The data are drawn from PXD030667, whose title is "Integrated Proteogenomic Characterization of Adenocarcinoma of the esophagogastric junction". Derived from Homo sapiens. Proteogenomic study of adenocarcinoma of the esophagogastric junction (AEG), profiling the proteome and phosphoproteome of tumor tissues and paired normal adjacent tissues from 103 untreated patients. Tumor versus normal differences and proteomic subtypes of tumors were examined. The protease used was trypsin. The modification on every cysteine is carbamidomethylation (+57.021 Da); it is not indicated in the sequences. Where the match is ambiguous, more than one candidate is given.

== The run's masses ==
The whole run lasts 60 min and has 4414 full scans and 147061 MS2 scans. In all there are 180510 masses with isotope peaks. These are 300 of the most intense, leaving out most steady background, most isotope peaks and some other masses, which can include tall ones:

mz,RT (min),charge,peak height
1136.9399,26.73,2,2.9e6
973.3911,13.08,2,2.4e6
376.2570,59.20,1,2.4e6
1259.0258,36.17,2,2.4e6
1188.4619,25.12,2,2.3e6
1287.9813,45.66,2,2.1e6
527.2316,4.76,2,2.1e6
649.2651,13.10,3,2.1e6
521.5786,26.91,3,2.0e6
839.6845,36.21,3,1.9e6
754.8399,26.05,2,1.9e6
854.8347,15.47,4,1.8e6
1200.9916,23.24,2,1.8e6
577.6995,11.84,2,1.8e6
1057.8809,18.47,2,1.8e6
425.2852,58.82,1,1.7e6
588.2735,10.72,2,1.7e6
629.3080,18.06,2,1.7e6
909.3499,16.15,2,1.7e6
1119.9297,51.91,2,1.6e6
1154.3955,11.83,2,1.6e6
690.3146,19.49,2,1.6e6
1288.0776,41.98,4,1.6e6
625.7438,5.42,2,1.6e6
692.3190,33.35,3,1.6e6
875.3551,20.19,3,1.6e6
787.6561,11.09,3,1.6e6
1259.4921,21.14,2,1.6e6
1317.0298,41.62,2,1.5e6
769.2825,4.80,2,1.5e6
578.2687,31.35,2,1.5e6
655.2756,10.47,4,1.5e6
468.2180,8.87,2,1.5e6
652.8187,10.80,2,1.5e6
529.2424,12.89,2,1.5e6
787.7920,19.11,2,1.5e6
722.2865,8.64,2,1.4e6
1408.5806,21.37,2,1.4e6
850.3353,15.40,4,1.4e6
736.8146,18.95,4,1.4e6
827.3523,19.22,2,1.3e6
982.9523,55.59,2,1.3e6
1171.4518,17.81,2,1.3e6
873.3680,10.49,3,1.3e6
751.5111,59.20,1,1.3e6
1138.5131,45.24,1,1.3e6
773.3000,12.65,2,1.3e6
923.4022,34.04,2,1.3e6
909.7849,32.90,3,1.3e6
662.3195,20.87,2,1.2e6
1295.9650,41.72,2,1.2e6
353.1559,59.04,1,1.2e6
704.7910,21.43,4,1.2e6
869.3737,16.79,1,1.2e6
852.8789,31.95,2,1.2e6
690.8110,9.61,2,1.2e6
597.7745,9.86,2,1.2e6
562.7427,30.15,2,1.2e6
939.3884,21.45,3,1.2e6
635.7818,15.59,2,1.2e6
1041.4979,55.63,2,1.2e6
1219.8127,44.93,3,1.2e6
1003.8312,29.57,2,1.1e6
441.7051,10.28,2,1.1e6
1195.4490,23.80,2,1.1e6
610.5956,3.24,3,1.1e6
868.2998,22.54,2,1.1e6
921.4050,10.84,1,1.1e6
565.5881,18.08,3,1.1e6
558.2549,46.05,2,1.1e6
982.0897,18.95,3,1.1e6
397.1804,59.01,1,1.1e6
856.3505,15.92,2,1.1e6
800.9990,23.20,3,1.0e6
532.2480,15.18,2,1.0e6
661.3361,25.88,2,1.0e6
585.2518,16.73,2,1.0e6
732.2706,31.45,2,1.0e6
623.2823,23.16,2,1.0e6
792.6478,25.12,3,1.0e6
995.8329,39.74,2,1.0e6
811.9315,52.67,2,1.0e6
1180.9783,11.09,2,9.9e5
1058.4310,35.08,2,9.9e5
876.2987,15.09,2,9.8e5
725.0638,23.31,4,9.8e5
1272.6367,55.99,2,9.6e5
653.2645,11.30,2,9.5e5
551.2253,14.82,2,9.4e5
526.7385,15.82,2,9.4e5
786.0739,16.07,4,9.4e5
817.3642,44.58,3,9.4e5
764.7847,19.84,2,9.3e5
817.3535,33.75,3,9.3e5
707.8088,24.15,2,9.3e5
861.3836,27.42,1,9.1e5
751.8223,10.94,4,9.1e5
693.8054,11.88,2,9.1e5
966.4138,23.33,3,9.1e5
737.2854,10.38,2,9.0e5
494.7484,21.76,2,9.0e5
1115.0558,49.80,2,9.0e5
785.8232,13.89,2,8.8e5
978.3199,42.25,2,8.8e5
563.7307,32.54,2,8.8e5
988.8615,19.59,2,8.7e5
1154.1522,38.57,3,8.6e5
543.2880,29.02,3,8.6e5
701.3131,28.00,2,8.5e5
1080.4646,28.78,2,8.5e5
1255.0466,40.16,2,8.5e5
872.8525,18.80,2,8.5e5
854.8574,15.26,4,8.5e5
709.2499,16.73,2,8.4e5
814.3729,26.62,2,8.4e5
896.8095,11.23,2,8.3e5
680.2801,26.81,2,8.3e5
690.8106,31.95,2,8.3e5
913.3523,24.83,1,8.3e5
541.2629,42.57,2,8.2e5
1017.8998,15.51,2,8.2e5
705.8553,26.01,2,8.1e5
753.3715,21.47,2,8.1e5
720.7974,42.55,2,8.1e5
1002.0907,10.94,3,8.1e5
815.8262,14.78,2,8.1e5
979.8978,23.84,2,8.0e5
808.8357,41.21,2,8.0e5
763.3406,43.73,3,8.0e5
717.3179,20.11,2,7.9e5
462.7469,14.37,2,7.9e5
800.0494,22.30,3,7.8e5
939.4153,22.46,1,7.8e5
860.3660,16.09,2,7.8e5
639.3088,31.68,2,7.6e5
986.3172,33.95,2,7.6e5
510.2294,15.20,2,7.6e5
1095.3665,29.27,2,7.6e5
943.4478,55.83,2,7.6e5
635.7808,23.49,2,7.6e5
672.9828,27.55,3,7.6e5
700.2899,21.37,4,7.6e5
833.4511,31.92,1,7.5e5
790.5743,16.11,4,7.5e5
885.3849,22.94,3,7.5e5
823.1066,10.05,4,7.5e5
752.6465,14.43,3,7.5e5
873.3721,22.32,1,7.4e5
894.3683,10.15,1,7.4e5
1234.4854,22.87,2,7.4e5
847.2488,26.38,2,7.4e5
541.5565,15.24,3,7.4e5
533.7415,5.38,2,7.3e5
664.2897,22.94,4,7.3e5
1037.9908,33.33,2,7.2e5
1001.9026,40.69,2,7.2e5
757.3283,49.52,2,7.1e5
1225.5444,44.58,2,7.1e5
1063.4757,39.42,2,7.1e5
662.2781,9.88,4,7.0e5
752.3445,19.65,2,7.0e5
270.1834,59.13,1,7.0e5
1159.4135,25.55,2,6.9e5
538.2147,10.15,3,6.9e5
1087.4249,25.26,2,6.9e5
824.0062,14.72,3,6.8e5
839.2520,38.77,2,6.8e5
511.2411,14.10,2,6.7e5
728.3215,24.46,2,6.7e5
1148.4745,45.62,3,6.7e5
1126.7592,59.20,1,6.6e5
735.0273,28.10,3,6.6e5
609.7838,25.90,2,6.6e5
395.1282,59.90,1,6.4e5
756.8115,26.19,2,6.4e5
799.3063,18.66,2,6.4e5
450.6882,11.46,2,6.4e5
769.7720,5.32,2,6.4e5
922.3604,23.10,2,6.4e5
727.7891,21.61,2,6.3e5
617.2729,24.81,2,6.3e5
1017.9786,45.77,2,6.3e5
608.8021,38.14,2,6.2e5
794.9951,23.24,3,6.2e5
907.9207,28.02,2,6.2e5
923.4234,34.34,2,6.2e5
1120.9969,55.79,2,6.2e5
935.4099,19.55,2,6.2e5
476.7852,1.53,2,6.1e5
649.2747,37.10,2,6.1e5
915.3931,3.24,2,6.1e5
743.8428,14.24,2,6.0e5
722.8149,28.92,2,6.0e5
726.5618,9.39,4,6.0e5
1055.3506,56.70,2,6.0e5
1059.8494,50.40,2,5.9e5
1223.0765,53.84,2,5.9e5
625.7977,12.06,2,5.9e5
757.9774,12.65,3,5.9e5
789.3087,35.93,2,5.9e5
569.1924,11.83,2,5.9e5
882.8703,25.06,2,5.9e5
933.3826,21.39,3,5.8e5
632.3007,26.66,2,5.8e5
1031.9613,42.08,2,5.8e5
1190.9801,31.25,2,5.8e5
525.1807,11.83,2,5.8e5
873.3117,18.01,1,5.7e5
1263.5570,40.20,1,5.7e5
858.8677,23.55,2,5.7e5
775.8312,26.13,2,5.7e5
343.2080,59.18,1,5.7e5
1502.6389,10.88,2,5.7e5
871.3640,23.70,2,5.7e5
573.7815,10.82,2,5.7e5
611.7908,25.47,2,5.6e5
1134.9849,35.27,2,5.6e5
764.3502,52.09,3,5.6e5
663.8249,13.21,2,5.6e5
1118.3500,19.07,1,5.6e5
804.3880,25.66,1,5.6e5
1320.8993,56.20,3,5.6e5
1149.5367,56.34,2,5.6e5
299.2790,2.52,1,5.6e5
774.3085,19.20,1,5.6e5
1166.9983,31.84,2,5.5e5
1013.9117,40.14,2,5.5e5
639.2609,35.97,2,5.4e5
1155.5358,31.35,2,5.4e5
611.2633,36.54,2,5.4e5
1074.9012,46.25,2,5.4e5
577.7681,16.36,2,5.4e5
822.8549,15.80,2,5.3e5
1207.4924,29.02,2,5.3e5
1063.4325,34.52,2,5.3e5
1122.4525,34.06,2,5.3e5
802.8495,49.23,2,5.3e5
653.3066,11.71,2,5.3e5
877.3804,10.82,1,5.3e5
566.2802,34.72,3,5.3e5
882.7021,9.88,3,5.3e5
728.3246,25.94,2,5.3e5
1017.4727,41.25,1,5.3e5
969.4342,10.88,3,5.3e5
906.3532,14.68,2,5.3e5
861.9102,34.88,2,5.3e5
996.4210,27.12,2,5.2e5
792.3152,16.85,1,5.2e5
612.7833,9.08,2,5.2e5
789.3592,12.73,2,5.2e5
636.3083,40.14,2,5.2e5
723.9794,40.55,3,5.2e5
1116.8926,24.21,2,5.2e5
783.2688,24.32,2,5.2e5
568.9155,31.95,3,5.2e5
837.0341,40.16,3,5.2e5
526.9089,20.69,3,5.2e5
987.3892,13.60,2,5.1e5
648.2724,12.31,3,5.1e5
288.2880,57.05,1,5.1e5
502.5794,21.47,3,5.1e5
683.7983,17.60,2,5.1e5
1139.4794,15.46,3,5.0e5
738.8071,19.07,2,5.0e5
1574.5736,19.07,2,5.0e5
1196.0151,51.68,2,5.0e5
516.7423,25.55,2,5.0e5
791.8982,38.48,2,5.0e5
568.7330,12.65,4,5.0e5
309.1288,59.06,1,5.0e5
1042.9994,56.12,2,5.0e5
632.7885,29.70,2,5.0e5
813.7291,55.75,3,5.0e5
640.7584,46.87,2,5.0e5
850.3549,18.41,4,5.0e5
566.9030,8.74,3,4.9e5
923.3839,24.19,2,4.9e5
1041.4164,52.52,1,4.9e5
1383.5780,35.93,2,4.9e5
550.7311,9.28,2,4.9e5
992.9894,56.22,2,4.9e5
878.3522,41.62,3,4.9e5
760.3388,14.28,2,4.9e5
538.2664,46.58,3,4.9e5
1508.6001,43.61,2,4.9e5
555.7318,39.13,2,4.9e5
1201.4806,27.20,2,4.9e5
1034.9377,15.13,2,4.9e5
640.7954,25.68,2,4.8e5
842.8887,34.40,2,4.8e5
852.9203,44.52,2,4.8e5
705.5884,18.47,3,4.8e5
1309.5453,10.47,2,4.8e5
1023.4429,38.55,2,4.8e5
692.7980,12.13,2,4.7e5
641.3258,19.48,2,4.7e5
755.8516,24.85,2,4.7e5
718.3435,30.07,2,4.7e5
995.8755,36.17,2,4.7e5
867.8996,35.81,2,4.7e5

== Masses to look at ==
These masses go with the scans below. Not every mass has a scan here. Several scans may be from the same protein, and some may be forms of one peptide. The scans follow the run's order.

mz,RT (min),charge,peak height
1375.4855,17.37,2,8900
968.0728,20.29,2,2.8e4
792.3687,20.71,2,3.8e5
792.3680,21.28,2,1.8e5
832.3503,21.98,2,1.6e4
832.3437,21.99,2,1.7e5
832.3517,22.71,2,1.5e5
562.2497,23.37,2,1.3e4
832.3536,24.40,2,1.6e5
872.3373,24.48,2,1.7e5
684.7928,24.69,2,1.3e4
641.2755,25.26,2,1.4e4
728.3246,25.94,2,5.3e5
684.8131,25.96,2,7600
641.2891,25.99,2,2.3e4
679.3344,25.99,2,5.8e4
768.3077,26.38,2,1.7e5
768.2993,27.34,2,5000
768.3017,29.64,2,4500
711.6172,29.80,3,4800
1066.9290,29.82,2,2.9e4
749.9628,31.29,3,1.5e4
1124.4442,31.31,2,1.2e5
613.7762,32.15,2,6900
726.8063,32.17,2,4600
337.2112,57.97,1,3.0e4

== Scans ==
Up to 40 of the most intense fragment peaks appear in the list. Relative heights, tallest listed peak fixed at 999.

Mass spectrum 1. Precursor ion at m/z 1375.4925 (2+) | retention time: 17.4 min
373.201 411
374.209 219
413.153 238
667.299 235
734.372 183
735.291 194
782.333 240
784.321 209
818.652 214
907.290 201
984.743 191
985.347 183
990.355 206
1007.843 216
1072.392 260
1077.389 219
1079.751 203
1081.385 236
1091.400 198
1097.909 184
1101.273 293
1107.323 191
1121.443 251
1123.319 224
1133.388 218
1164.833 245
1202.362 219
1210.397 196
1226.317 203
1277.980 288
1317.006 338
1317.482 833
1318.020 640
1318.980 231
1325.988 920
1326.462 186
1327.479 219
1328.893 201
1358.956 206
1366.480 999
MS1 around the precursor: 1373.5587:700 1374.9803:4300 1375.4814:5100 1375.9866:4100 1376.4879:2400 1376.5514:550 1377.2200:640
Shortlist: no reliable match

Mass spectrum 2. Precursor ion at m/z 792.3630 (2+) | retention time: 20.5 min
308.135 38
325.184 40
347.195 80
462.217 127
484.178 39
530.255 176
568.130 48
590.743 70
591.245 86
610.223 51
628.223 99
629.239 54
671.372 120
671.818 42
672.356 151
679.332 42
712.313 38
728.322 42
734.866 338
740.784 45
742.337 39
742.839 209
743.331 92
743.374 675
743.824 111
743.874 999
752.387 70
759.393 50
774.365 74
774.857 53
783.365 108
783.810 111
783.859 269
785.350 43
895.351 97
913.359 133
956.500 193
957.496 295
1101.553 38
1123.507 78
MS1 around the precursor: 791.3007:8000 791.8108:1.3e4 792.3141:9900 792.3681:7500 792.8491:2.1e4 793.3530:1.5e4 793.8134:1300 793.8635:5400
Shortlist:
1. KSS[Phospho]TGSPTSPLNAEK, 35%
2. KSSTGS[Phospho]PTSPLNAEK, 25%
3. KS[Phospho]STGSPTSPLNAEK, 15%
4. KSST[Phospho]GSPTSPLNAEK, 15%
Positional isomers that this scan does not fully resolve.
Peak annotations (top candidate): internal PLN = 325.184, y3 = 347.195, b4 = 484.178, b6-98 = 530.255, b6-18 = 610.223, b6 = 628.223, y6 = 671.372, y14-98^2 = 679.332, y14^2 = 728.322, precursor-98^2 = 743.374, precursor-98^2+i = 743.874, precursor-18^2 = 783.365, precursor-17^2 = 783.859, b9-18 = 895.351, b9 = 913.359, y9 = 956.500, b11 = 1123.507

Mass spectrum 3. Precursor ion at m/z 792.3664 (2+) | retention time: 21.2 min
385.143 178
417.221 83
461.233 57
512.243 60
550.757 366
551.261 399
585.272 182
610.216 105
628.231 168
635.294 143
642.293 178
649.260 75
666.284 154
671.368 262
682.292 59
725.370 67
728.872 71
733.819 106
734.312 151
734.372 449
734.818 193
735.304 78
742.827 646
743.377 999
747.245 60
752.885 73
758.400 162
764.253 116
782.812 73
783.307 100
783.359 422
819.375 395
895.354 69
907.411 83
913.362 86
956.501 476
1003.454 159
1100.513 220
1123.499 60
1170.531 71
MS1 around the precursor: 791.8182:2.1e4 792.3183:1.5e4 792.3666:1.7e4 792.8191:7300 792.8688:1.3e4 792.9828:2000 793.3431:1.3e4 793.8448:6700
Shortlist:
1. KSSTGS[Phospho]PTSPLNAEK, 50%
2. KSS[Phospho]TGSPTSPLNAEK, 15%
3. KS[Phospho]STGSPTSPLNAEK, 15%
4. KSST[Phospho]GSPTSPLNAEK, 10%
Positional isomers that this scan does not fully resolve.
Peak annotations (top candidate): b5 = 461.233, b6-18 = 610.216, b6 = 628.231, y6 = 671.368, precursor-98^2 = 743.377, y7 = 758.400, precursor-18^2 = 783.359, b9-18 = 895.354, b9 = 913.362, y9 = 956.501, b11 = 1123.499

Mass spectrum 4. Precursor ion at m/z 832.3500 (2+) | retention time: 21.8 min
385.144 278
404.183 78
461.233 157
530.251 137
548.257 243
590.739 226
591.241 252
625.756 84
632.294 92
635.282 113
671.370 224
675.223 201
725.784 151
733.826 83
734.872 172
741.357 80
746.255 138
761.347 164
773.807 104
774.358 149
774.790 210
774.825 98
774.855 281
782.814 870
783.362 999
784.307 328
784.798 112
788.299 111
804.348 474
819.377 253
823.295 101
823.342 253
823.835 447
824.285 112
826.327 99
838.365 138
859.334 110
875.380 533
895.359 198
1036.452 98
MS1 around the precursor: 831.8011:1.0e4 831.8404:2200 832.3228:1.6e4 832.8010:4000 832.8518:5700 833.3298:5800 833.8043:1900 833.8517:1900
Shortlist:
1. KSSTGS[Phospho]PTS[Phospho]PLNAEK, 35%
2. KS[Phospho]STGSPTS[Phospho]PLNAEK, 20%
3. KSS[Phospho]TGSPTS[Phospho]PLNAEK, 15%
4. KSSTGSPT[Phospho]S[Phospho]PLNAEK, 10%
Positional isomers that this scan does not fully resolve.
Peak annotations (top candidate): b5 = 461.233, b6-98 = 530.251, y6 = 671.370, precursor-98^2 = 783.362, precursor-18^2 = 823.342, precursor-17^2 = 823.835, b8 = 826.327, y7 = 838.365, b9-98 = 895.359, y9 = 1036.452

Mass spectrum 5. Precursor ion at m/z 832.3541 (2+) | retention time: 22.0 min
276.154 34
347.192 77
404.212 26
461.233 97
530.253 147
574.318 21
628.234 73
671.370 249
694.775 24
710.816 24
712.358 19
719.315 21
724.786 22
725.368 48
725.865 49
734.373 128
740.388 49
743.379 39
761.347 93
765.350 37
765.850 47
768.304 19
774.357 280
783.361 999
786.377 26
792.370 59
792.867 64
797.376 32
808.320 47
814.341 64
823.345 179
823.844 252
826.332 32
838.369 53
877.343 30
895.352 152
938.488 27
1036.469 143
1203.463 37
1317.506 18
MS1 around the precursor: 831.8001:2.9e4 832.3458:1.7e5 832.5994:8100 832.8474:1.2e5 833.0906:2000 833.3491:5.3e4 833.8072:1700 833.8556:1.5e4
Shortlist:
1. KSSTGS[Phospho]PTS[Phospho]PLNAEK, 90%
Peak annotations: y2 = 276.154, y3 = 347.192, b4 = 404.212, b5 = 461.233, b6-98 = 530.253, y5 = 574.318, b6 = 628.234, y6 = 671.370, b13^2 = 694.775, y14-98^2 = 719.315, y13^2 = 724.786, y7-98 = 740.388, y14^2 = 768.304, precursor-98^2 = 783.361, b8-18 = 808.320, precursor-18^2 = 823.345, precursor-17^2 = 823.844, b8 = 826.332, y7 = 838.369, b9-98 = 895.352, y9-98 = 938.488, y9 = 1036.469, b11 = 1203.463, b12 = 1317.506

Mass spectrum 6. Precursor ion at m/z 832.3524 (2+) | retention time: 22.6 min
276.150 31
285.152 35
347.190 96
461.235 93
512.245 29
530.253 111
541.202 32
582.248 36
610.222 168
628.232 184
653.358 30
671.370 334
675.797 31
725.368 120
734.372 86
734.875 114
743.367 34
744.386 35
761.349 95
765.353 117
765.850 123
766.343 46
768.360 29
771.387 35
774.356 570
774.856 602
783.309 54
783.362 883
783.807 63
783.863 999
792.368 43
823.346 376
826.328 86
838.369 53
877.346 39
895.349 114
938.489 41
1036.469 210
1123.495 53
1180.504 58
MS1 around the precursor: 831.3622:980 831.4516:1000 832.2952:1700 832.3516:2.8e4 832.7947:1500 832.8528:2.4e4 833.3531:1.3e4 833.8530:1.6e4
Same precursor as scan 5. A modification may sit on another residue here, which would move the fragments between the two sites. Recurring here: scan 5's b6, b8, y2, y3, y6, y7 and y9.
Shortlist:
1. KSS[Phospho]TGSPTS[Phospho]PLNAEK, 60%
2. KS[Phospho]STGSPTS[Phospho]PLNAEK, 20%
3. KSST[Phospho]GSPTS[Phospho]PLNAEK, 15%
Positional isomers that this scan does not fully resolve.
Peak annotations (top candidate): y2 = 276.150, b3-98 = 285.152, y3 = 347.190, y4 = 461.235, b6-98 = 530.253, b5 = 541.202, y11-17^2 = 582.248, b6-18 = 610.222, b6 = 628.232, y6-18 = 653.358, y6 = 671.370, y13-98^2 = 675.797, precursor-98^2 = 783.362, precursor-98^2+i = 783.863, precursor-18^2 = 823.346, b8 = 826.328, y7 = 838.369, b9-98 = 895.349, y9-98 = 938.489, y9 = 1036.469, y10 = 1123.495, y11 = 1180.504

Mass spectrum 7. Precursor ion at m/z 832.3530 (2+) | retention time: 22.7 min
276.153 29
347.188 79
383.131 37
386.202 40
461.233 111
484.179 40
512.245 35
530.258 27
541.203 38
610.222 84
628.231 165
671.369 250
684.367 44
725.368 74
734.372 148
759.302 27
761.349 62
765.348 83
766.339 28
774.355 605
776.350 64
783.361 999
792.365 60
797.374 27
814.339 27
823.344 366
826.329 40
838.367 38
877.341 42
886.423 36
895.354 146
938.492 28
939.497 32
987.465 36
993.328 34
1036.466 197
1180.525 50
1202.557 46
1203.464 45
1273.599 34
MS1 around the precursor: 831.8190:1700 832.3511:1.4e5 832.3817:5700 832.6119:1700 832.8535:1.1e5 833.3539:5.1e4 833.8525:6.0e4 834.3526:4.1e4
The same precursor as scan 5. A modification may sit on another residue here, which would move the fragments between the two sites. The peaks in common include scan 5's b6, b8, b11, y2, y3, y6, y7 and y9.
Shortlist:
1. KS[Phospho]STGSPTS[Phospho]PLNAEK, 65%
2. KSS[Phospho]TGSPTS[Phospho]PLNAEK, 25%
Positional isomers that this scan does not fully resolve.
Peak annotations (top candidate): y2 = 276.153, y3 = 347.188, b3 = 383.131, b4-98 = 386.202, y4 = 461.233, b4 = 484.179, b6-98 = 530.258, b5 = 541.203, b6-18 = 610.222, b6 = 628.231, y6 = 671.369, b14^2 = 759.302, precursor-98^2 = 783.361, precursor-18^2 = 823.344, b8 = 826.329, y7 = 838.367, b9-98 = 895.354, y9-98 = 938.492, y9-98+i = 939.497, b9 = 993.328, y9 = 1036.466, y11 = 1180.525, b11 = 1203.464

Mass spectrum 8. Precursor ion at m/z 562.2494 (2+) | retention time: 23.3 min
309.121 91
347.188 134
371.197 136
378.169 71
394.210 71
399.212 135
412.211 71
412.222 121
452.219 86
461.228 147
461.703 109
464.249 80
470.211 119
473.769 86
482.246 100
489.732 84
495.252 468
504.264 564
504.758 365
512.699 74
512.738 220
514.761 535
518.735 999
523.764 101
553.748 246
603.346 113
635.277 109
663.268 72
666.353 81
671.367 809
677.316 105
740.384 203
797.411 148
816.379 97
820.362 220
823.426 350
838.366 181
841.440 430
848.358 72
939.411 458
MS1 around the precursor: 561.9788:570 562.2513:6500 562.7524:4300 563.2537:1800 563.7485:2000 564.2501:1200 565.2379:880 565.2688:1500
Compared with scan 5, the neutral mass is about 540.21 Da lighter. The peaks in common include scan 5's y3, y6 and y7. Moved by the same mass: that scan's b11 to 663.268 (b6 here).
Shortlist:
1. SPTS[Phospho]PLNAEK, 99%
Peak annotations: y3 = 347.188, b5-98 = 452.219, y4 = 461.228, y8-17^2 = 461.703, y8^2 = 470.211, y9^2 = 518.735, precursor-17^2 = 553.748, a6 = 635.277, b6 = 663.268, y6 = 671.367, y7-98 = 740.384, y7-18 = 820.362, y7 = 838.366, y8-98 = 841.440, b8 = 848.358, y8 = 939.411

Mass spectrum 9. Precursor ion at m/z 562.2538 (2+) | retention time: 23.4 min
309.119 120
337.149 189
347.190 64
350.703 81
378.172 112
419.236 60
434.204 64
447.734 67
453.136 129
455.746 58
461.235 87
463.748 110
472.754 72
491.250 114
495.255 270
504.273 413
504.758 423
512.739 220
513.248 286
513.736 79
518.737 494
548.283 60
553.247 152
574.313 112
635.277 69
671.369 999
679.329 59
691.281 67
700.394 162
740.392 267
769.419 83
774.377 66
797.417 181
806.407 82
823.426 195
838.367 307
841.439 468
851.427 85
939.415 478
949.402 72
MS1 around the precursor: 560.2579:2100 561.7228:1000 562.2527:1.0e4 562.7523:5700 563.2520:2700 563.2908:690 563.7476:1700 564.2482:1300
The same precursor as scan 8 and at about the same time. The peaks in common include that scan's y3, y4, y6, y7, y8 and y9^2.
Shortlist:
1. SPTS[Phospho]PLNAEK, 99%
Peak annotations: y3 = 347.190, b4 = 453.136, y4 = 461.235, y9^2 = 518.737, precursor-18^2 = 553.247, y5 = 574.313, y6 = 671.369, y7-98 = 740.392, y7 = 838.367, y8-98 = 841.439, y8 = 939.415

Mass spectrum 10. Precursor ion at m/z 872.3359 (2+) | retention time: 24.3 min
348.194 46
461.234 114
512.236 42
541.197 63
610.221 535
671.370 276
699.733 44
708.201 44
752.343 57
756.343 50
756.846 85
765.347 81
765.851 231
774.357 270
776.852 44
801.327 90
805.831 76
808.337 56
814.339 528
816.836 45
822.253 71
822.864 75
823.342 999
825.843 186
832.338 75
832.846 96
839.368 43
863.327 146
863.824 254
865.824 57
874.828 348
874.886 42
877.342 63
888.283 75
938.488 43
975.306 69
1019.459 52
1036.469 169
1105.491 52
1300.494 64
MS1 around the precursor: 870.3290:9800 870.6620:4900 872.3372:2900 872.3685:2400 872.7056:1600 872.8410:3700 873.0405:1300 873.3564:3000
Shortlist:
1. KS[Phospho]STGS[Phospho]PTS[Phospho]PLNAEK, 35%
2. KSS[Phospho]TGS[Phospho]PTS[Phospho]PLNAEK, 30%
3. KSST[Phospho]GS[Phospho]PTS[Phospho]PLNAEK, 5%
4. KS[Phospho]STGS[Phospho]PT[Phospho]SPLNAEK, 5%
Positional isomers that this scan does not fully resolve.
Peak annotations (top candidate): y4 = 461.234, b5 = 541.197, b6-98 = 610.221, y6 = 671.370, b6 = 708.201, precursor-98^2 = 823.342, precursor-18^2 = 863.327, precursor-17^2 = 863.824, b8-18 = 888.283, y9-98 = 938.488, y9 = 1036.469, y10-98 = 1105.491

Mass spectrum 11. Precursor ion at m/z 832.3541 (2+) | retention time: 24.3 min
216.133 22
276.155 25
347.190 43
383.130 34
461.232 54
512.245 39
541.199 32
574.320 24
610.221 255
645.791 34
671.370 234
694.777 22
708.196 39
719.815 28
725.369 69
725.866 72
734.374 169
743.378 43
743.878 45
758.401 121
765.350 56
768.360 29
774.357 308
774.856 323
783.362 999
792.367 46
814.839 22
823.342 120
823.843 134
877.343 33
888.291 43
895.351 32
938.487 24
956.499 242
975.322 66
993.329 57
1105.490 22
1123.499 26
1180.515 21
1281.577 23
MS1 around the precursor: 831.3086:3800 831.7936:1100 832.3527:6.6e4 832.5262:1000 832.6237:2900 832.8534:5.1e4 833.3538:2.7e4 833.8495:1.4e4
The same precursor as scan 5, but 2 min later. A modification may sit on another residue here, which would move the fragments between the two sites. The peaks in common include scan 5's b13^2, y2, y3, y5 and y6.
Shortlist:
1. KSS[Phospho]TGS[Phospho]PTSPLNAEK, 85%
2. KS[Phospho]STGS[Phospho]PTSPLNAEK, 10%
Positional isomers that this scan does not fully resolve.
Peak annotations (top candidate): b2 = 216.133, y2 = 276.155, y3 = 347.190, b3 = 383.130, y4 = 461.232, b5 = 541.199, y5 = 574.320, b6-98 = 610.221, b13-98^2 = 645.791, y6 = 671.370, b13^2 = 694.777, b6 = 708.196, y7 = 758.401, precursor-98^2 = 783.362, precursor-18^2 = 823.342, precursor-17^2 = 823.843, b8-18 = 888.291, b9-98 = 895.351, y9-18 = 938.487, y9 = 956.499, b9-18 = 975.322, b9 = 993.329, b11-98 = 1105.490, y10 = 1123.499, y11 = 1180.515, y12 = 1281.577

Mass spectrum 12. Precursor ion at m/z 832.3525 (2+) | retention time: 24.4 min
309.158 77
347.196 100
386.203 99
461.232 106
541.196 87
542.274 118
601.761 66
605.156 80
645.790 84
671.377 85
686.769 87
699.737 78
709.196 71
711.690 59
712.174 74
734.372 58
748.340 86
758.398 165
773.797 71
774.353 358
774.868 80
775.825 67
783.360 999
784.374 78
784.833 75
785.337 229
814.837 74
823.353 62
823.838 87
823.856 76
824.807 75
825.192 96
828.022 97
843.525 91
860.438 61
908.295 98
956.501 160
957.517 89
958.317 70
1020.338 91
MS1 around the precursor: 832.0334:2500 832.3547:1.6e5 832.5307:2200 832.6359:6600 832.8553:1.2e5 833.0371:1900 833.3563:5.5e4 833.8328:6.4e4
Shortlist:
1. KS[Phospho]STGS[Phospho]PTSPLNAEK, 40%
2. KSS[Phospho]TGS[Phospho]PTSPLNAEK, 40%
3. KSST[Phospho]GS[Phospho]PTSPLNAEK, 15%
Positional isomers that this scan does not fully resolve.
Peak annotations (top candidate): y3 = 347.196, b4-98 = 386.203, y4 = 461.232, b5 = 541.196, b13-98^2 = 645.790, y6 = 671.377, y7 = 758.398, precursor-98^2 = 783.360, precursor-18^2 = 823.353, precursor-17^2 = 823.838, precursor-18^2+i = 823.856, y9 = 956.501

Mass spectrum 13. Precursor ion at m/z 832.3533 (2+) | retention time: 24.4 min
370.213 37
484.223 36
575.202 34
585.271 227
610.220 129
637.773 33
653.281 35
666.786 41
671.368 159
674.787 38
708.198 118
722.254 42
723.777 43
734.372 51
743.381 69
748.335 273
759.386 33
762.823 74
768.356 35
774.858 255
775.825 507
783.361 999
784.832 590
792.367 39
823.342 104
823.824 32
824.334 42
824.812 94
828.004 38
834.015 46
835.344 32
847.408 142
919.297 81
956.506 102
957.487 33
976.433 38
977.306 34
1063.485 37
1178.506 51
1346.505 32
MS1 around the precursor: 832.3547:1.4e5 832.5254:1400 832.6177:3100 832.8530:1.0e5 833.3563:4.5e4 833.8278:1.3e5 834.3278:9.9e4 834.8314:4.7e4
Shortlist:
1. KS[Phospho]STGS[Phospho]PTSPLNAEK, 20%
2. KSS[Phospho]TGS[Phospho]PTSPLNAEK, 20%
3. KSST[Phospho]GS[Phospho]PTSPLNAEK, 10%
Positional isomers that this scan does not fully resolve.
Peak annotations (top candidate): b6-98 = 610.220, y6 = 671.368, b6 = 708.198, precursor-98^2 = 783.361, precursor-18^2 = 823.342, precursor-17^2 = 823.824, y9 = 956.506

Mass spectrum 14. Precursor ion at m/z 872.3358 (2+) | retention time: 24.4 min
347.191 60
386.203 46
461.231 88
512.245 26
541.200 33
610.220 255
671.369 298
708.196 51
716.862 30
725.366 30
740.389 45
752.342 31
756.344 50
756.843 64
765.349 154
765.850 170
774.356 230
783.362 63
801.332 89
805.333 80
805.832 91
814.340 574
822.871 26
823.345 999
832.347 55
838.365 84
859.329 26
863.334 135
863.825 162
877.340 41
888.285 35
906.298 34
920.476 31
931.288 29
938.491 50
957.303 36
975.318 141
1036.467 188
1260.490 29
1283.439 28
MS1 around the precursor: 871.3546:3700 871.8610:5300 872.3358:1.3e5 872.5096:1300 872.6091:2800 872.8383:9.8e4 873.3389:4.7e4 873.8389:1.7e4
Against scan 5, the neutral mass is about 79.96 Da heavier. Shared peaks include that scan's y3, y6, y7 and y9. Moved by the same mass: scan 5's b5 to 541.200, b6 to 708.196, b8 to 906.298, b11 to 1283.439.
Shortlist:
1. KS[Phospho]STGS[Phospho]PTS[Phospho]PLNAEK, 50%
2. KSS[Phospho]TGS[Phospho]PTS[Phospho]PLNAEK, 30%
3. KSST[Phospho]GS[Phospho]PTS[Phospho]PLNAEK, 15%
Positional isomers that this scan does not fully resolve.
Peak annotations (top candidate): y3 = 347.191, b4-98 = 386.203, y4 = 461.231, b5 = 541.200, b6-98 = 610.220, y6 = 671.369, b6 = 708.196, y7-98 = 740.389, precursor-98^2 = 823.345, y7 = 838.365, precursor-18^2 = 863.334, precursor-17^2 = 863.825, b8-18 = 888.285, b8 = 906.298, y9-98 = 938.491, b9-98 = 975.318, y9 = 1036.467, y11 = 1260.490, b11 = 1283.439

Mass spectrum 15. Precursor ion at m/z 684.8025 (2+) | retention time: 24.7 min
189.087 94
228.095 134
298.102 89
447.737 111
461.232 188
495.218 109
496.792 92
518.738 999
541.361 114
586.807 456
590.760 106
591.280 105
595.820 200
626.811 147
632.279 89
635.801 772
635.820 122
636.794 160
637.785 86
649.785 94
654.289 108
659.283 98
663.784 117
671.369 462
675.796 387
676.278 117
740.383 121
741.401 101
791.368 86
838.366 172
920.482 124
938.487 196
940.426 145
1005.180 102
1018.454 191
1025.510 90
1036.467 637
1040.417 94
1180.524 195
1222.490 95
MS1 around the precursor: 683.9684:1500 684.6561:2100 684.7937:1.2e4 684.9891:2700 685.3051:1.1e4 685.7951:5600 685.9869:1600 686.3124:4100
Relative to scan 9, this peptide measures about 245.10 Da heavier. Shared peaks include scan 9's y4, y6, y7 and y9^2.
Shortlist:
1. STGSPTS[Phospho]PLNAEK, 99%
Peak annotations: b2 = 189.087, b3-18 = 228.095, y4 = 461.232, y9^2 = 518.738, y11^2 = 590.760, y12-18^2 = 632.279, precursor-98^2 = 635.820, y6 = 671.369, precursor-18^2 = 675.796, y7-98 = 740.383, y7 = 838.366, y9-98 = 938.487, y9-18 = 1018.454, y10-98 = 1025.510, y9 = 1036.467, y11 = 1180.524, b12 = 1222.490

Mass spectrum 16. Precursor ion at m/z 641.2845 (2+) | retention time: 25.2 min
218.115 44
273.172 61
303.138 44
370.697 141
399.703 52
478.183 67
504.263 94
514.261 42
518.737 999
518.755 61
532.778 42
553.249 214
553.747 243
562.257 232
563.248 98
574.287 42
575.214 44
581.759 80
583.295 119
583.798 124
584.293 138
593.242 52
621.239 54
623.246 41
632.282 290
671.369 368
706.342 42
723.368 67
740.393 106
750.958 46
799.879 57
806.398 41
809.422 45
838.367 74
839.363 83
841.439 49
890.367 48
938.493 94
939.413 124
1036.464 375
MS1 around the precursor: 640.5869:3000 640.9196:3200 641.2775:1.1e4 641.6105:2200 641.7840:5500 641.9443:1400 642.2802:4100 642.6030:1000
Relative to scan 15, the neutral mass is about 87.04 Da lighter. Recurring here: scan 15's y6, y7, y9 and y9^2.
Shortlist:
1. TGSPTS[Phospho]PLNAEK, 99%
Peak annotations: a3 = 218.115, y7-98^2 = 370.697, y9^2 = 518.737, y10-18^2 = 553.249, y10-18^2+i = 553.747, y10^2 = 562.257, y11-18^2 = 581.759, precursor-18^2 = 632.282, y6 = 671.369, b8-98 = 723.368, y7-98 = 740.393, y7 = 838.367, y8-98 = 841.439, y9-98 = 938.493, y8 = 939.413, y9 = 1036.464

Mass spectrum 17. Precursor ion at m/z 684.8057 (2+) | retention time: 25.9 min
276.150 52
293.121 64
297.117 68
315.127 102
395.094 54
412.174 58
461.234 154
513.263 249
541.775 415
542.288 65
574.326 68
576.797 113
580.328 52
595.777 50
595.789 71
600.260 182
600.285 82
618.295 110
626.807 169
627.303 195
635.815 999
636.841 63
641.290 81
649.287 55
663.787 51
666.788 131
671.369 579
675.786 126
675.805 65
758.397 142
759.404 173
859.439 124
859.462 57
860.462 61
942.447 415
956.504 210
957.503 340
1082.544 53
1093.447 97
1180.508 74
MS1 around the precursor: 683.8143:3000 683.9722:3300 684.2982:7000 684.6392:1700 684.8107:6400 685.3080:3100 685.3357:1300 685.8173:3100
The same precursor as scan 15. A modification may sit on another residue here, which would move the fragments between the two sites. The peaks in common include scan 15's y4, y6 and y11.
Shortlist:
1. STGS[Phospho]PTSPLNAEK, 99%
Peak annotations: y2 = 276.150, b4-98 = 315.127, b4-18 = 395.094, y4 = 461.234, y10-98^2 = 513.263, y11-98^2 = 541.775, y5 = 574.326, b7-98 = 600.260, precursor-98^2 = 635.815, y12^2 = 641.290, y6 = 671.369, precursor-18^2 = 675.805, y7 = 758.397, y8 = 859.462, y8+i = 860.462, y9 = 956.504, y11-98 = 1082.544, b11 = 1093.447, y11 = 1180.508

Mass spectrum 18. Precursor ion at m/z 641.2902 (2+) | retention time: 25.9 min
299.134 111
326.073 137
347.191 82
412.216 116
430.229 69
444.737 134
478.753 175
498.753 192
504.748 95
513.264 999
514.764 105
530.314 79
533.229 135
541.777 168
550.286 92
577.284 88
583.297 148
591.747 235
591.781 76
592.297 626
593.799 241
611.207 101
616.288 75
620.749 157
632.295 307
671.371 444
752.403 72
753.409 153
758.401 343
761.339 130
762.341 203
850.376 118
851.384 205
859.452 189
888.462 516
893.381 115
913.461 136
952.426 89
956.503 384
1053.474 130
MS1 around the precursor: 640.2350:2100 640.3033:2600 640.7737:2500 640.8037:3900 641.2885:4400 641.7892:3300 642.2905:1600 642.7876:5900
Against scan 17, this peptide measures about 87.03 Da lighter. The peaks in common include scan 17's y6, y7, y8 and y9.
Shortlist:
1. TGS[Phospho]PTSPLNAEK, 75%
Peak annotations: b3 = 326.073, y3 = 347.191, internal SPLN = 412.216, y8^2 = 430.229, y9^2 = 478.753, y10-98^2 = 513.264, y11-98^2 = 541.777, precursor-98^2 = 592.297, b6 = 611.207, y6 = 671.371, y7 = 758.401, y8 = 859.452, y9 = 956.503

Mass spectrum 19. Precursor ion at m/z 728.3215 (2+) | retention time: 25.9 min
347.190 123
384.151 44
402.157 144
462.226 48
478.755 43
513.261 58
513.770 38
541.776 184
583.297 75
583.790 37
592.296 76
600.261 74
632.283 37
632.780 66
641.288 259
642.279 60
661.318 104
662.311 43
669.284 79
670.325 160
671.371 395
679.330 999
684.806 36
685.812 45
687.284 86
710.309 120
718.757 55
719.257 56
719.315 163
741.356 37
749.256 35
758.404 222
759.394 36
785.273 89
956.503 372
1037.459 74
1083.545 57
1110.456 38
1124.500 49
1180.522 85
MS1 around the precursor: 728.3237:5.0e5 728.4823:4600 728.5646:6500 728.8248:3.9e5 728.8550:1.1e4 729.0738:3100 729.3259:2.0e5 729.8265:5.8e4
Against scan 17, the neutral mass is about 87.03 Da heavier. Recurring here: scan 17's y6, y7, y9, y11 and y12^2.
Shortlist:
1. SSTGS[Phospho]PTSPLNAEK, 99%
Peak annotations: y3 = 347.190, b5-98 = 402.157, y9^2 = 478.755, y10-98^2 = 513.261, y11-98^2 = 541.776, y12-98^2 = 592.296, b7-98 = 600.261, y12-18^2 = 632.283, y12-17^2 = 632.780, y12^2 = 641.288, y6 = 671.371, precursor-98^2 = 679.330, y13^2 = 684.806, precursor-18^2 = 719.315, y7 = 758.404, b8 = 785.273, y9 = 956.503, y11 = 1180.522

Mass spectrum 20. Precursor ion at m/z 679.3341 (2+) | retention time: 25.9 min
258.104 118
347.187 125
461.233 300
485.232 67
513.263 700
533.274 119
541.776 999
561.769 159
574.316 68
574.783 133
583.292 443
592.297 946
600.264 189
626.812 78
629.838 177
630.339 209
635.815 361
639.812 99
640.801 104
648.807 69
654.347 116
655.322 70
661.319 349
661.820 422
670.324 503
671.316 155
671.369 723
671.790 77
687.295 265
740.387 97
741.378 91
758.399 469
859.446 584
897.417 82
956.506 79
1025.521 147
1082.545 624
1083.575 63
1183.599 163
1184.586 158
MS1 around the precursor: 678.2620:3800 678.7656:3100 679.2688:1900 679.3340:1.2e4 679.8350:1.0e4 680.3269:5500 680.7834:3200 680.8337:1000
Compared with scan 19, this peptide measures about 97.97 Da lighter. Recurring here: scan 19's y3, y6, y7 and y9. Moved by the same mass, divided by the ion's charge: scan 19's b8 to 687.295, y11 to 1082.545, y12^2 to 592.297, y13^2 to 635.815.
Shortlist:
1. SSTGS[Dehydrated]PTSPLNAEK, 90%
Peak annotations: b3-18 = 258.104, y3 = 347.187, y4 = 461.233, y10^2 = 513.263, y11^2 = 541.776, y5 = 574.316, y12-18^2 = 583.292, y12^2 = 592.297, b7 = 600.264, y13-18^2 = 626.812, y13^2 = 635.815, y6-17 = 654.347, precursor-18^2 = 670.324, y6 = 671.369, b8 = 687.295, y7-18 = 740.387, y7-17 = 741.378, y7 = 758.399, y8 = 859.446, b10 = 897.417, y9 = 956.506, y10 = 1025.521, y11 = 1082.545, y12 = 1183.599

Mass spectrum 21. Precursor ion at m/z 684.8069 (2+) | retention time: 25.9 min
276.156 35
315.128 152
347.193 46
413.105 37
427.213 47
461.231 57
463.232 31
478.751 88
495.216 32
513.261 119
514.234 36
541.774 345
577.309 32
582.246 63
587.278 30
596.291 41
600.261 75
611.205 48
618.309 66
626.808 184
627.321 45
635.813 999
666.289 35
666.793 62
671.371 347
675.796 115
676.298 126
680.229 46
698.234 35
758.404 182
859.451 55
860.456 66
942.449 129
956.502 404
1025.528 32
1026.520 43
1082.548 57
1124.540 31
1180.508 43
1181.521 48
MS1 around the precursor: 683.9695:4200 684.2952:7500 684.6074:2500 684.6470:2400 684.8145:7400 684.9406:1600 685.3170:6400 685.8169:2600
Same precursor as scan 17 and at about the same time. Recurring here: that scan's y2, y4, y6, y7, y8, y9 and y11.
Shortlist:
1. STGS[Phospho]PTSPLNAEK, 99%
Peak annotations: y2 = 276.156, b4-98 = 315.128, y3 = 347.193, b4 = 413.105, y4 = 461.231, y9^2 = 478.751, y10-98^2 = 513.261, y11-98^2 = 541.774, y11-17^2 = 582.246, b7-98 = 600.261, b6 = 611.205, precursor-98^2 = 635.813, y6 = 671.371, precursor-18^2 = 675.796, precursor-17^2 = 676.298, b7-18 = 680.229, b7 = 698.234, y7 = 758.404, y8 = 859.451, y9 = 956.502, y10-98 = 1025.528, y11-98 = 1082.548, b12-98 = 1124.540, y11 = 1180.508, y11+i = 1181.521

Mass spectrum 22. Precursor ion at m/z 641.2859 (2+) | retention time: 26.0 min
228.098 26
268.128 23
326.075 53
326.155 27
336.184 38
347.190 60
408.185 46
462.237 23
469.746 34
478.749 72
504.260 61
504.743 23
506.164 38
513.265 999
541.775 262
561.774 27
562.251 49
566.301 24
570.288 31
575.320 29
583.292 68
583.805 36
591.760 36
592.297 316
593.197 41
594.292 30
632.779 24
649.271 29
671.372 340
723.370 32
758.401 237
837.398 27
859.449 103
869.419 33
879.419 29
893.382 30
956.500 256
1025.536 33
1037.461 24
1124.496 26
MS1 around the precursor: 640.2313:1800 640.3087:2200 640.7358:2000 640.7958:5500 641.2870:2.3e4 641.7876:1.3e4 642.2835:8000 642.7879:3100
Compared with scan 17, the neutral mass is about 87.04 Da lighter. The peaks in common include that scan's y6, y7, y8 and y9.
Shortlist:
1. TGS[Phospho]PTSPLNAEK, 99%
Peak annotations: b3-98 = 228.098, b3 = 326.075, y6^2 = 336.184, y3 = 347.190, y9-18^2 = 469.746, y9^2 = 478.749, b5-18 = 506.164, y10-98^2 = 513.265, y11-98^2 = 541.775, y10^2 = 562.251, precursor-98^2 = 592.297, b6-18 = 593.197, precursor-17^2 = 632.779, y6 = 671.372, b8-98 = 723.370, y7 = 758.401, b9-98 = 837.398, y8 = 859.449, y9 = 956.500, y10-98 = 1025.536

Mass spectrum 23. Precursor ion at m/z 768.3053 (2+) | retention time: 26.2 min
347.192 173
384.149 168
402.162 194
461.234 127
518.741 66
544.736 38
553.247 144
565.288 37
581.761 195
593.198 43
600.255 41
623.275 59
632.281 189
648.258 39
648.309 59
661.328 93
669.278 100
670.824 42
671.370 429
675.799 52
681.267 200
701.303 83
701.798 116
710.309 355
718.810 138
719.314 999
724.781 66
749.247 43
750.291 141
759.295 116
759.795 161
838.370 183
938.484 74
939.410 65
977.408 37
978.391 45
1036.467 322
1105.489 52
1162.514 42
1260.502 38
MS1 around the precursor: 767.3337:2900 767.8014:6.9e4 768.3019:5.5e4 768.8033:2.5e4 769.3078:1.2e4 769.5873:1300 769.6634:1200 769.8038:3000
Against scan 19, the neutral mass is about 79.97 Da heavier. Shared peaks include that scan's y3 and y6. Moved by the same mass, divided by the ion's charge: that scan's y7 to 838.370, y9 to 1036.467, y9^2 to 518.741, y11 to 1260.502, y12^2 to 681.267.
Shortlist:
1. SSTGS[Phospho]PTS[Phospho]PLNAEK, 98%
Peak annotations: y3 = 347.192, b5-98 = 402.162, y4 = 461.234, y9^2 = 518.741, y10-98^2 = 553.247, y11-98^2 = 581.761, b7-98 = 600.255, y12-98^2 = 632.281, y6 = 671.370, y13-98^2 = 675.799, y12^2 = 681.267, precursor-98^2 = 719.314, y13^2 = 724.781, precursor-18^2 = 759.295, precursor-17^2 = 759.795, y7 = 838.370, y9-98 = 938.484, y8 = 939.410, b10-98 = 977.408, y9 = 1036.467, y10-98 = 1105.489, y11-98 = 1162.514, y11 = 1260.502

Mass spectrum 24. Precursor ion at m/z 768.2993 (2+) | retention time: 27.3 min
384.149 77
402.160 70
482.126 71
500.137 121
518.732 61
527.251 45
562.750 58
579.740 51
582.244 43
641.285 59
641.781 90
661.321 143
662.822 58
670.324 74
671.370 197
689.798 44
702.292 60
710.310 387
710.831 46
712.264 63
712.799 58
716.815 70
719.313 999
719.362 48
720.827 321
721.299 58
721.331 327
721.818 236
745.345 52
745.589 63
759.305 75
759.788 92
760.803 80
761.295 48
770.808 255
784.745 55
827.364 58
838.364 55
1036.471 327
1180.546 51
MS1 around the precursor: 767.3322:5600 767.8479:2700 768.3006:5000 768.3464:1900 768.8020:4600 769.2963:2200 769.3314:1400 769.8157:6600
Shortlist:
1. SS[Phospho]TGSPTS[Phospho]PLNAEK, 30%
2. SSTGS[Phospho]PTS[Phospho]PLNAEK, 25%
3. S[Phospho]STGSPTS[Phospho]PLNAEK, 20%
4. SST[Phospho]GSPTS[Phospho]PLNAEK, 5%
Positional isomers that this scan does not fully resolve.
Peak annotations (top candidate): b5-98 = 402.160, b5-18 = 482.126, b5 = 500.137, y9^2 = 518.732, y11-17^2 = 582.244, y12^2 = 641.285, y12^2+i = 641.781, y6 = 671.370, precursor-98^2 = 719.313, precursor-18^2 = 759.305, precursor-17^2 = 759.788, y7 = 838.364, y9 = 1036.471, y11 = 1180.546

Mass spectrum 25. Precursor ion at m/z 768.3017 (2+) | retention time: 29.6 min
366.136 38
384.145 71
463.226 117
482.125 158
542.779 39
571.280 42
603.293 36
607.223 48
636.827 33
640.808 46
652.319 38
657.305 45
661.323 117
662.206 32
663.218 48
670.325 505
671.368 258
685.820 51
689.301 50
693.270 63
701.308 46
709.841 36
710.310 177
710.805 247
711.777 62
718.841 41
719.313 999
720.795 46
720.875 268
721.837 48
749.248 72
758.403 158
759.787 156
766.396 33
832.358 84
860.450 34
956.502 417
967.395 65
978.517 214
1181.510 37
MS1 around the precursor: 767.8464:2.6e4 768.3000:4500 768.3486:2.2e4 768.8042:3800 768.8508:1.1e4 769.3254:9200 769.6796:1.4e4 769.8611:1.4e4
Shortlist:
1. S[Phospho]STGS[Phospho]PTSPLNAEK, 20%
2. SS[Phospho]TGS[Phospho]PTSPLNAEK, 20%
3. SST[Phospho]GS[Phospho]PTSPLNAEK, 10%
Positional isomers that this scan does not fully resolve.
Peak annotations (top candidate): b5-98 = 482.125, y6 = 671.368, precursor-98^2 = 719.313, y7 = 758.403, precursor-17^2 = 759.787, y9 = 956.502

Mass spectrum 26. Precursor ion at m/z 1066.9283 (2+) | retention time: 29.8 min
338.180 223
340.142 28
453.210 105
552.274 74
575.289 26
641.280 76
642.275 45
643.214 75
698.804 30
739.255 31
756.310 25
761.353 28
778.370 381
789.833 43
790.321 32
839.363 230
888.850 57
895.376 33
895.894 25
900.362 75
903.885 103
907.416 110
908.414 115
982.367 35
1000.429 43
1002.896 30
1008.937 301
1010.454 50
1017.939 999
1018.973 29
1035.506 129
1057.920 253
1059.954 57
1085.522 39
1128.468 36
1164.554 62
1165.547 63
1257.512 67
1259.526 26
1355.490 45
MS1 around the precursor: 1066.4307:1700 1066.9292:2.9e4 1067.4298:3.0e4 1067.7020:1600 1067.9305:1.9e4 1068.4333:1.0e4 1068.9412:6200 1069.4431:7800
Shortlist:
1. EVEVS[Phospho]DDDEKEPEVDYR, 99%
Peak annotations: y2 = 338.180, y3 = 453.210, y4 = 552.274, b6-98 = 641.280, b6 = 739.255, b7-98 = 756.310, y6-17 = 761.353, y6 = 778.370, y13-98^2 = 789.833, y14-98^2 = 839.363, y15-98^2 = 903.885, y7 = 907.416, y7+i = 908.414, precursor-98^2 = 1017.939, y8 = 1035.506, precursor-18^2 = 1057.920, b10-98 = 1128.468, y9 = 1164.554, b11-98 = 1257.512, b11 = 1355.490

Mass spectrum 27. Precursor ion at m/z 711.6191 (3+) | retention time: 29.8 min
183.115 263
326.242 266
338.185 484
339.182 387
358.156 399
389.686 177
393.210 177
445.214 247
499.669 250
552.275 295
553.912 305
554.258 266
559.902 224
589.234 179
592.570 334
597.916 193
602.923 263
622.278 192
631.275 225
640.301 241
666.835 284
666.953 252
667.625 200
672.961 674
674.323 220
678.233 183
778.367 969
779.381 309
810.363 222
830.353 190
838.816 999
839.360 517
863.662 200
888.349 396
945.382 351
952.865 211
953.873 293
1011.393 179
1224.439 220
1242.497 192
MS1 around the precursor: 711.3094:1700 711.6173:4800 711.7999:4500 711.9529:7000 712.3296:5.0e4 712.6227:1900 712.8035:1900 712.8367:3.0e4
Same neutral mass as scan 26, in a different charge state and at about the same time. The peaks in common include scan 26's y2, y4 and y6.
Shortlist:
1. EVEVS[Phospho]DDDEKEPEVDYR, 90%
Peak annotations: y2 = 338.185, b3 = 358.156, y6^2 = 389.686, y7-18^2 = 445.214, y4 = 552.275, y14^3 = 592.570, y10-18^2 = 631.275, y10^2 = 640.301, b11^2 = 678.233, y6 = 778.367, y13^2 = 838.816, y14-98^2 = 839.360, y14^2 = 888.349, y15^2 = 952.865

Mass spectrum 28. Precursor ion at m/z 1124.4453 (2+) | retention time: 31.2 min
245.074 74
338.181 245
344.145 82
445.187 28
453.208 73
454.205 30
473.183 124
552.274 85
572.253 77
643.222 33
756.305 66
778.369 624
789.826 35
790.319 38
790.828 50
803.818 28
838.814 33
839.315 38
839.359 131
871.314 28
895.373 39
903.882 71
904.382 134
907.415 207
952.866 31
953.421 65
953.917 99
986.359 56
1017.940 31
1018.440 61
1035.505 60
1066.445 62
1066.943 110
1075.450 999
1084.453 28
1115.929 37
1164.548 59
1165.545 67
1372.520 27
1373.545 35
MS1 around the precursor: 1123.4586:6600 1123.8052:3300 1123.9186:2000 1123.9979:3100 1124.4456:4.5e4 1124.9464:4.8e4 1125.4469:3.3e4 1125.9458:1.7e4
Relative to scan 26, this peptide measures about 115.03 Da heavier. Recurring here: that scan's y2, y3, y4, y6, y7, y8 and y9.
Shortlist:
1. DEVEVS[Phospho]DDDEKEPEVDYR, 99%
Peak annotations: b2 = 245.074, y2 = 338.181, b3 = 344.145, y3 = 453.208, b4 = 473.183, y4 = 552.274, b5 = 572.253, b7-98 = 756.305, y6 = 778.369, y13-98^2 = 789.826, y13^2 = 838.814, y13^2+i = 839.315, y14-98^2 = 839.359, y15-98^2 = 903.882, y15-98^2+i = 904.382, y7 = 907.415, y15^2 = 952.866, y16-98^2 = 953.421, y16-98^2+i = 953.917, b9-98 = 986.359, y17-98^2 = 1017.940, y17-98^2+i = 1018.440, y8 = 1035.505, precursor-98^2 = 1075.450, precursor-17^2 = 1115.929, y9 = 1164.548, y9+i = 1165.545, b12-98 = 1372.520

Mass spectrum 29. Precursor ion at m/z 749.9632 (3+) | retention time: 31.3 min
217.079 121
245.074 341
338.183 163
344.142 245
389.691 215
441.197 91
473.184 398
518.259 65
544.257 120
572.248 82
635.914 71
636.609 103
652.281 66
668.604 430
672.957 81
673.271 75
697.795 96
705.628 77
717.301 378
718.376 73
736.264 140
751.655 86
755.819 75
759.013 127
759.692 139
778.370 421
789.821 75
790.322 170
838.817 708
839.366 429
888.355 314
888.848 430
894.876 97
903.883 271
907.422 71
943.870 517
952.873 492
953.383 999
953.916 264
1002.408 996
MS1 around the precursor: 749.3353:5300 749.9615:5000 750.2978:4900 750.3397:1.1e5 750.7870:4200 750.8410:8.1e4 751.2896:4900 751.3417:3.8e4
The same neutral mass as scan 28, in a different charge state and at about the same time. The peaks in common include scan 28's b3, b4, b5, y2, y6, y7, y13^2 and y15^2.
Shortlist:
1. DEVEVS[Phospho]DDDEKEPEVDYR, 99%
Peak annotations: a2 = 217.079, b2 = 245.074, y2 = 338.183, b3 = 344.142, y6^2 = 389.691, internal PEVD = 441.197, b4 = 473.184, y8^2 = 518.259, a5 = 544.257, b5 = 572.248, y16^3 = 668.604, y11^2 = 697.795, precursor-98^3 = 717.301, y6 = 778.370, y13-98^2 = 789.821, y13^2 = 838.817, y14-98^2 = 839.366, y14^2 = 888.355, y15-98^2 = 903.883, y7 = 907.422, y15-18^2 = 943.870, y15^2 = 952.873, y15^2+i = 953.383, y16^2 = 1002.408

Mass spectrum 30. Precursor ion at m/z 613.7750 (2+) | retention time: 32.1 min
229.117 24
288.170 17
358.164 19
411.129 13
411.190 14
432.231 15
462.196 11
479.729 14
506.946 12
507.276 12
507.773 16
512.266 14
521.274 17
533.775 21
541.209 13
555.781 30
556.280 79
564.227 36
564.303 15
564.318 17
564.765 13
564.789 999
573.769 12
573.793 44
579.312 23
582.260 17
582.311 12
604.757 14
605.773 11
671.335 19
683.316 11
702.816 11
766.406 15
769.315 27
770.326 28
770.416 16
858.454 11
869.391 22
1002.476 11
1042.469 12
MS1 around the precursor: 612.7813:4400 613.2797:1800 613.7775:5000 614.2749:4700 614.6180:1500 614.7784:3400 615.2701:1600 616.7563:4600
Shortlist:
1. DLEVVEGS[Phospho]AAR isolated at M+1, 45%
Peak annotations: b2 = 229.117, b3 = 358.164, y5 = 541.209, precursor-17^2 = 604.757, y7-98 = 671.335, y7 = 769.315, y8-98 = 770.416

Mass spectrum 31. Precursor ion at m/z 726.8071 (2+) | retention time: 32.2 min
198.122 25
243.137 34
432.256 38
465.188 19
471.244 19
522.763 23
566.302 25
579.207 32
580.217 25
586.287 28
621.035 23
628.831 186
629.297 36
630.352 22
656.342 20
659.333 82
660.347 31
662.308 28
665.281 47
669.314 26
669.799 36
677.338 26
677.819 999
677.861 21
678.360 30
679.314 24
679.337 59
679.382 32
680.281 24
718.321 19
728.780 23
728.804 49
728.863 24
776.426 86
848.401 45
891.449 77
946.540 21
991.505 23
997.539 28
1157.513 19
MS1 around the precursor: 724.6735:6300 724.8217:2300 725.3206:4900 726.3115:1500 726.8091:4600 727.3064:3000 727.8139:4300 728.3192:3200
Shortlist:
1. S[Phospho]KS[Phospho]VDSSLGGLSR, 90%
Peak annotations: b2-98 = 198.122, y4 = 432.256, b5-98 = 579.207, precursor-98^2 = 677.819, y8 = 776.426, y9 = 891.449, y11 = 1157.513

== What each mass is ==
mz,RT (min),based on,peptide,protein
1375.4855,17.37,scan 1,unknown,-
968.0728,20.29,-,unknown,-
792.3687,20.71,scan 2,KSS[Phospho]TGSPTSPLNAEK (site uncertain),MYLK
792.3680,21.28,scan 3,KSSTGS[Phospho]PTSPLNAEK (site uncertain),MYLK
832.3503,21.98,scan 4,KSSTGS[Phospho]PTS[Phospho]PLNAEK (only a guess),"MYLK, if the peptide is right"
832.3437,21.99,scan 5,KSSTGS[Phospho]PTS[Phospho]PLNAEK,MYLK
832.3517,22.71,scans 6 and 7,KS[Phospho]STGSPTS[Phospho]PLNAEK (site uncertain),MYLK
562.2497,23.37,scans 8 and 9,SPTS[Phospho]PLNAEK,MYLK
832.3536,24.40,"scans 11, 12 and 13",KSS[Phospho]TGS[Phospho]PTSPLNAEK (site uncertain),MYLK
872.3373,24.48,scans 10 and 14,KS[Phospho]STGS[Phospho]PTS[Phospho]PLNAEK (site uncertain),MYLK
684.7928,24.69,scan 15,STGSPTS[Phospho]PLNAEK,MYLK
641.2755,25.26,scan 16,TGSPTS[Phospho]PLNAEK,MYLK
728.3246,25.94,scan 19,SSTGS[Phospho]PTSPLNAEK,MYLK
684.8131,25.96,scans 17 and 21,STGS[Phospho]PTSPLNAEK,MYLK
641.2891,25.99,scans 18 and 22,TGS[Phospho]PTSPLNAEK,MYLK
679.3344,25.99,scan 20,SSTGS[Dehydrated]PTSPLNAEK,MYLK
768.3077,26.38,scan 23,SSTGS[Phospho]PTS[Phospho]PLNAEK,MYLK
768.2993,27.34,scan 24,SS[Phospho]TGSPTS[Phospho]PLNAEK (site uncertain),MYLK
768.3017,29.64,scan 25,S[Phospho]STGS[Phospho]PTSPLNAEK (only a guess),"MYLK, if the peptide is right"
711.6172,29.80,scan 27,EVEVS[Phospho]DDDEKEPEVDYR,MYLK
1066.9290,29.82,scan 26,EVEVS[Phospho]DDDEKEPEVDYR,MYLK
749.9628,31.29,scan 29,DEVEVS[Phospho]DDDEKEPEVDYR,MYLK
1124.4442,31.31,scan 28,DEVEVS[Phospho]DDDEKEPEVDYR,MYLK
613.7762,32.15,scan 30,DLEVVEGS[Phospho]AAR isolated at M+1 (only a guess),"MYLK, if the peptide is right"
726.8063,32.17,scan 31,S[Phospho]KS[Phospho]VDSSLGGLSR,ITGB1BP1
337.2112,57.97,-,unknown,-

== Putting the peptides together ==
- Scans 2, 3, 5, 6, 7, 8, 9, 11, 12, 14, 15, 16, 17, 19, 20, 21, 22, 23, 24, 26, 27, 28 and 29: 7 peptides of Myosin light chain kinase, smooth muscle (MYLK, Q15746). These scans cover residues 1433-1450 and 1771-1785 of its 1914 residues. Scans 4, 10, 13, 18, 25 and 30 may belong here too.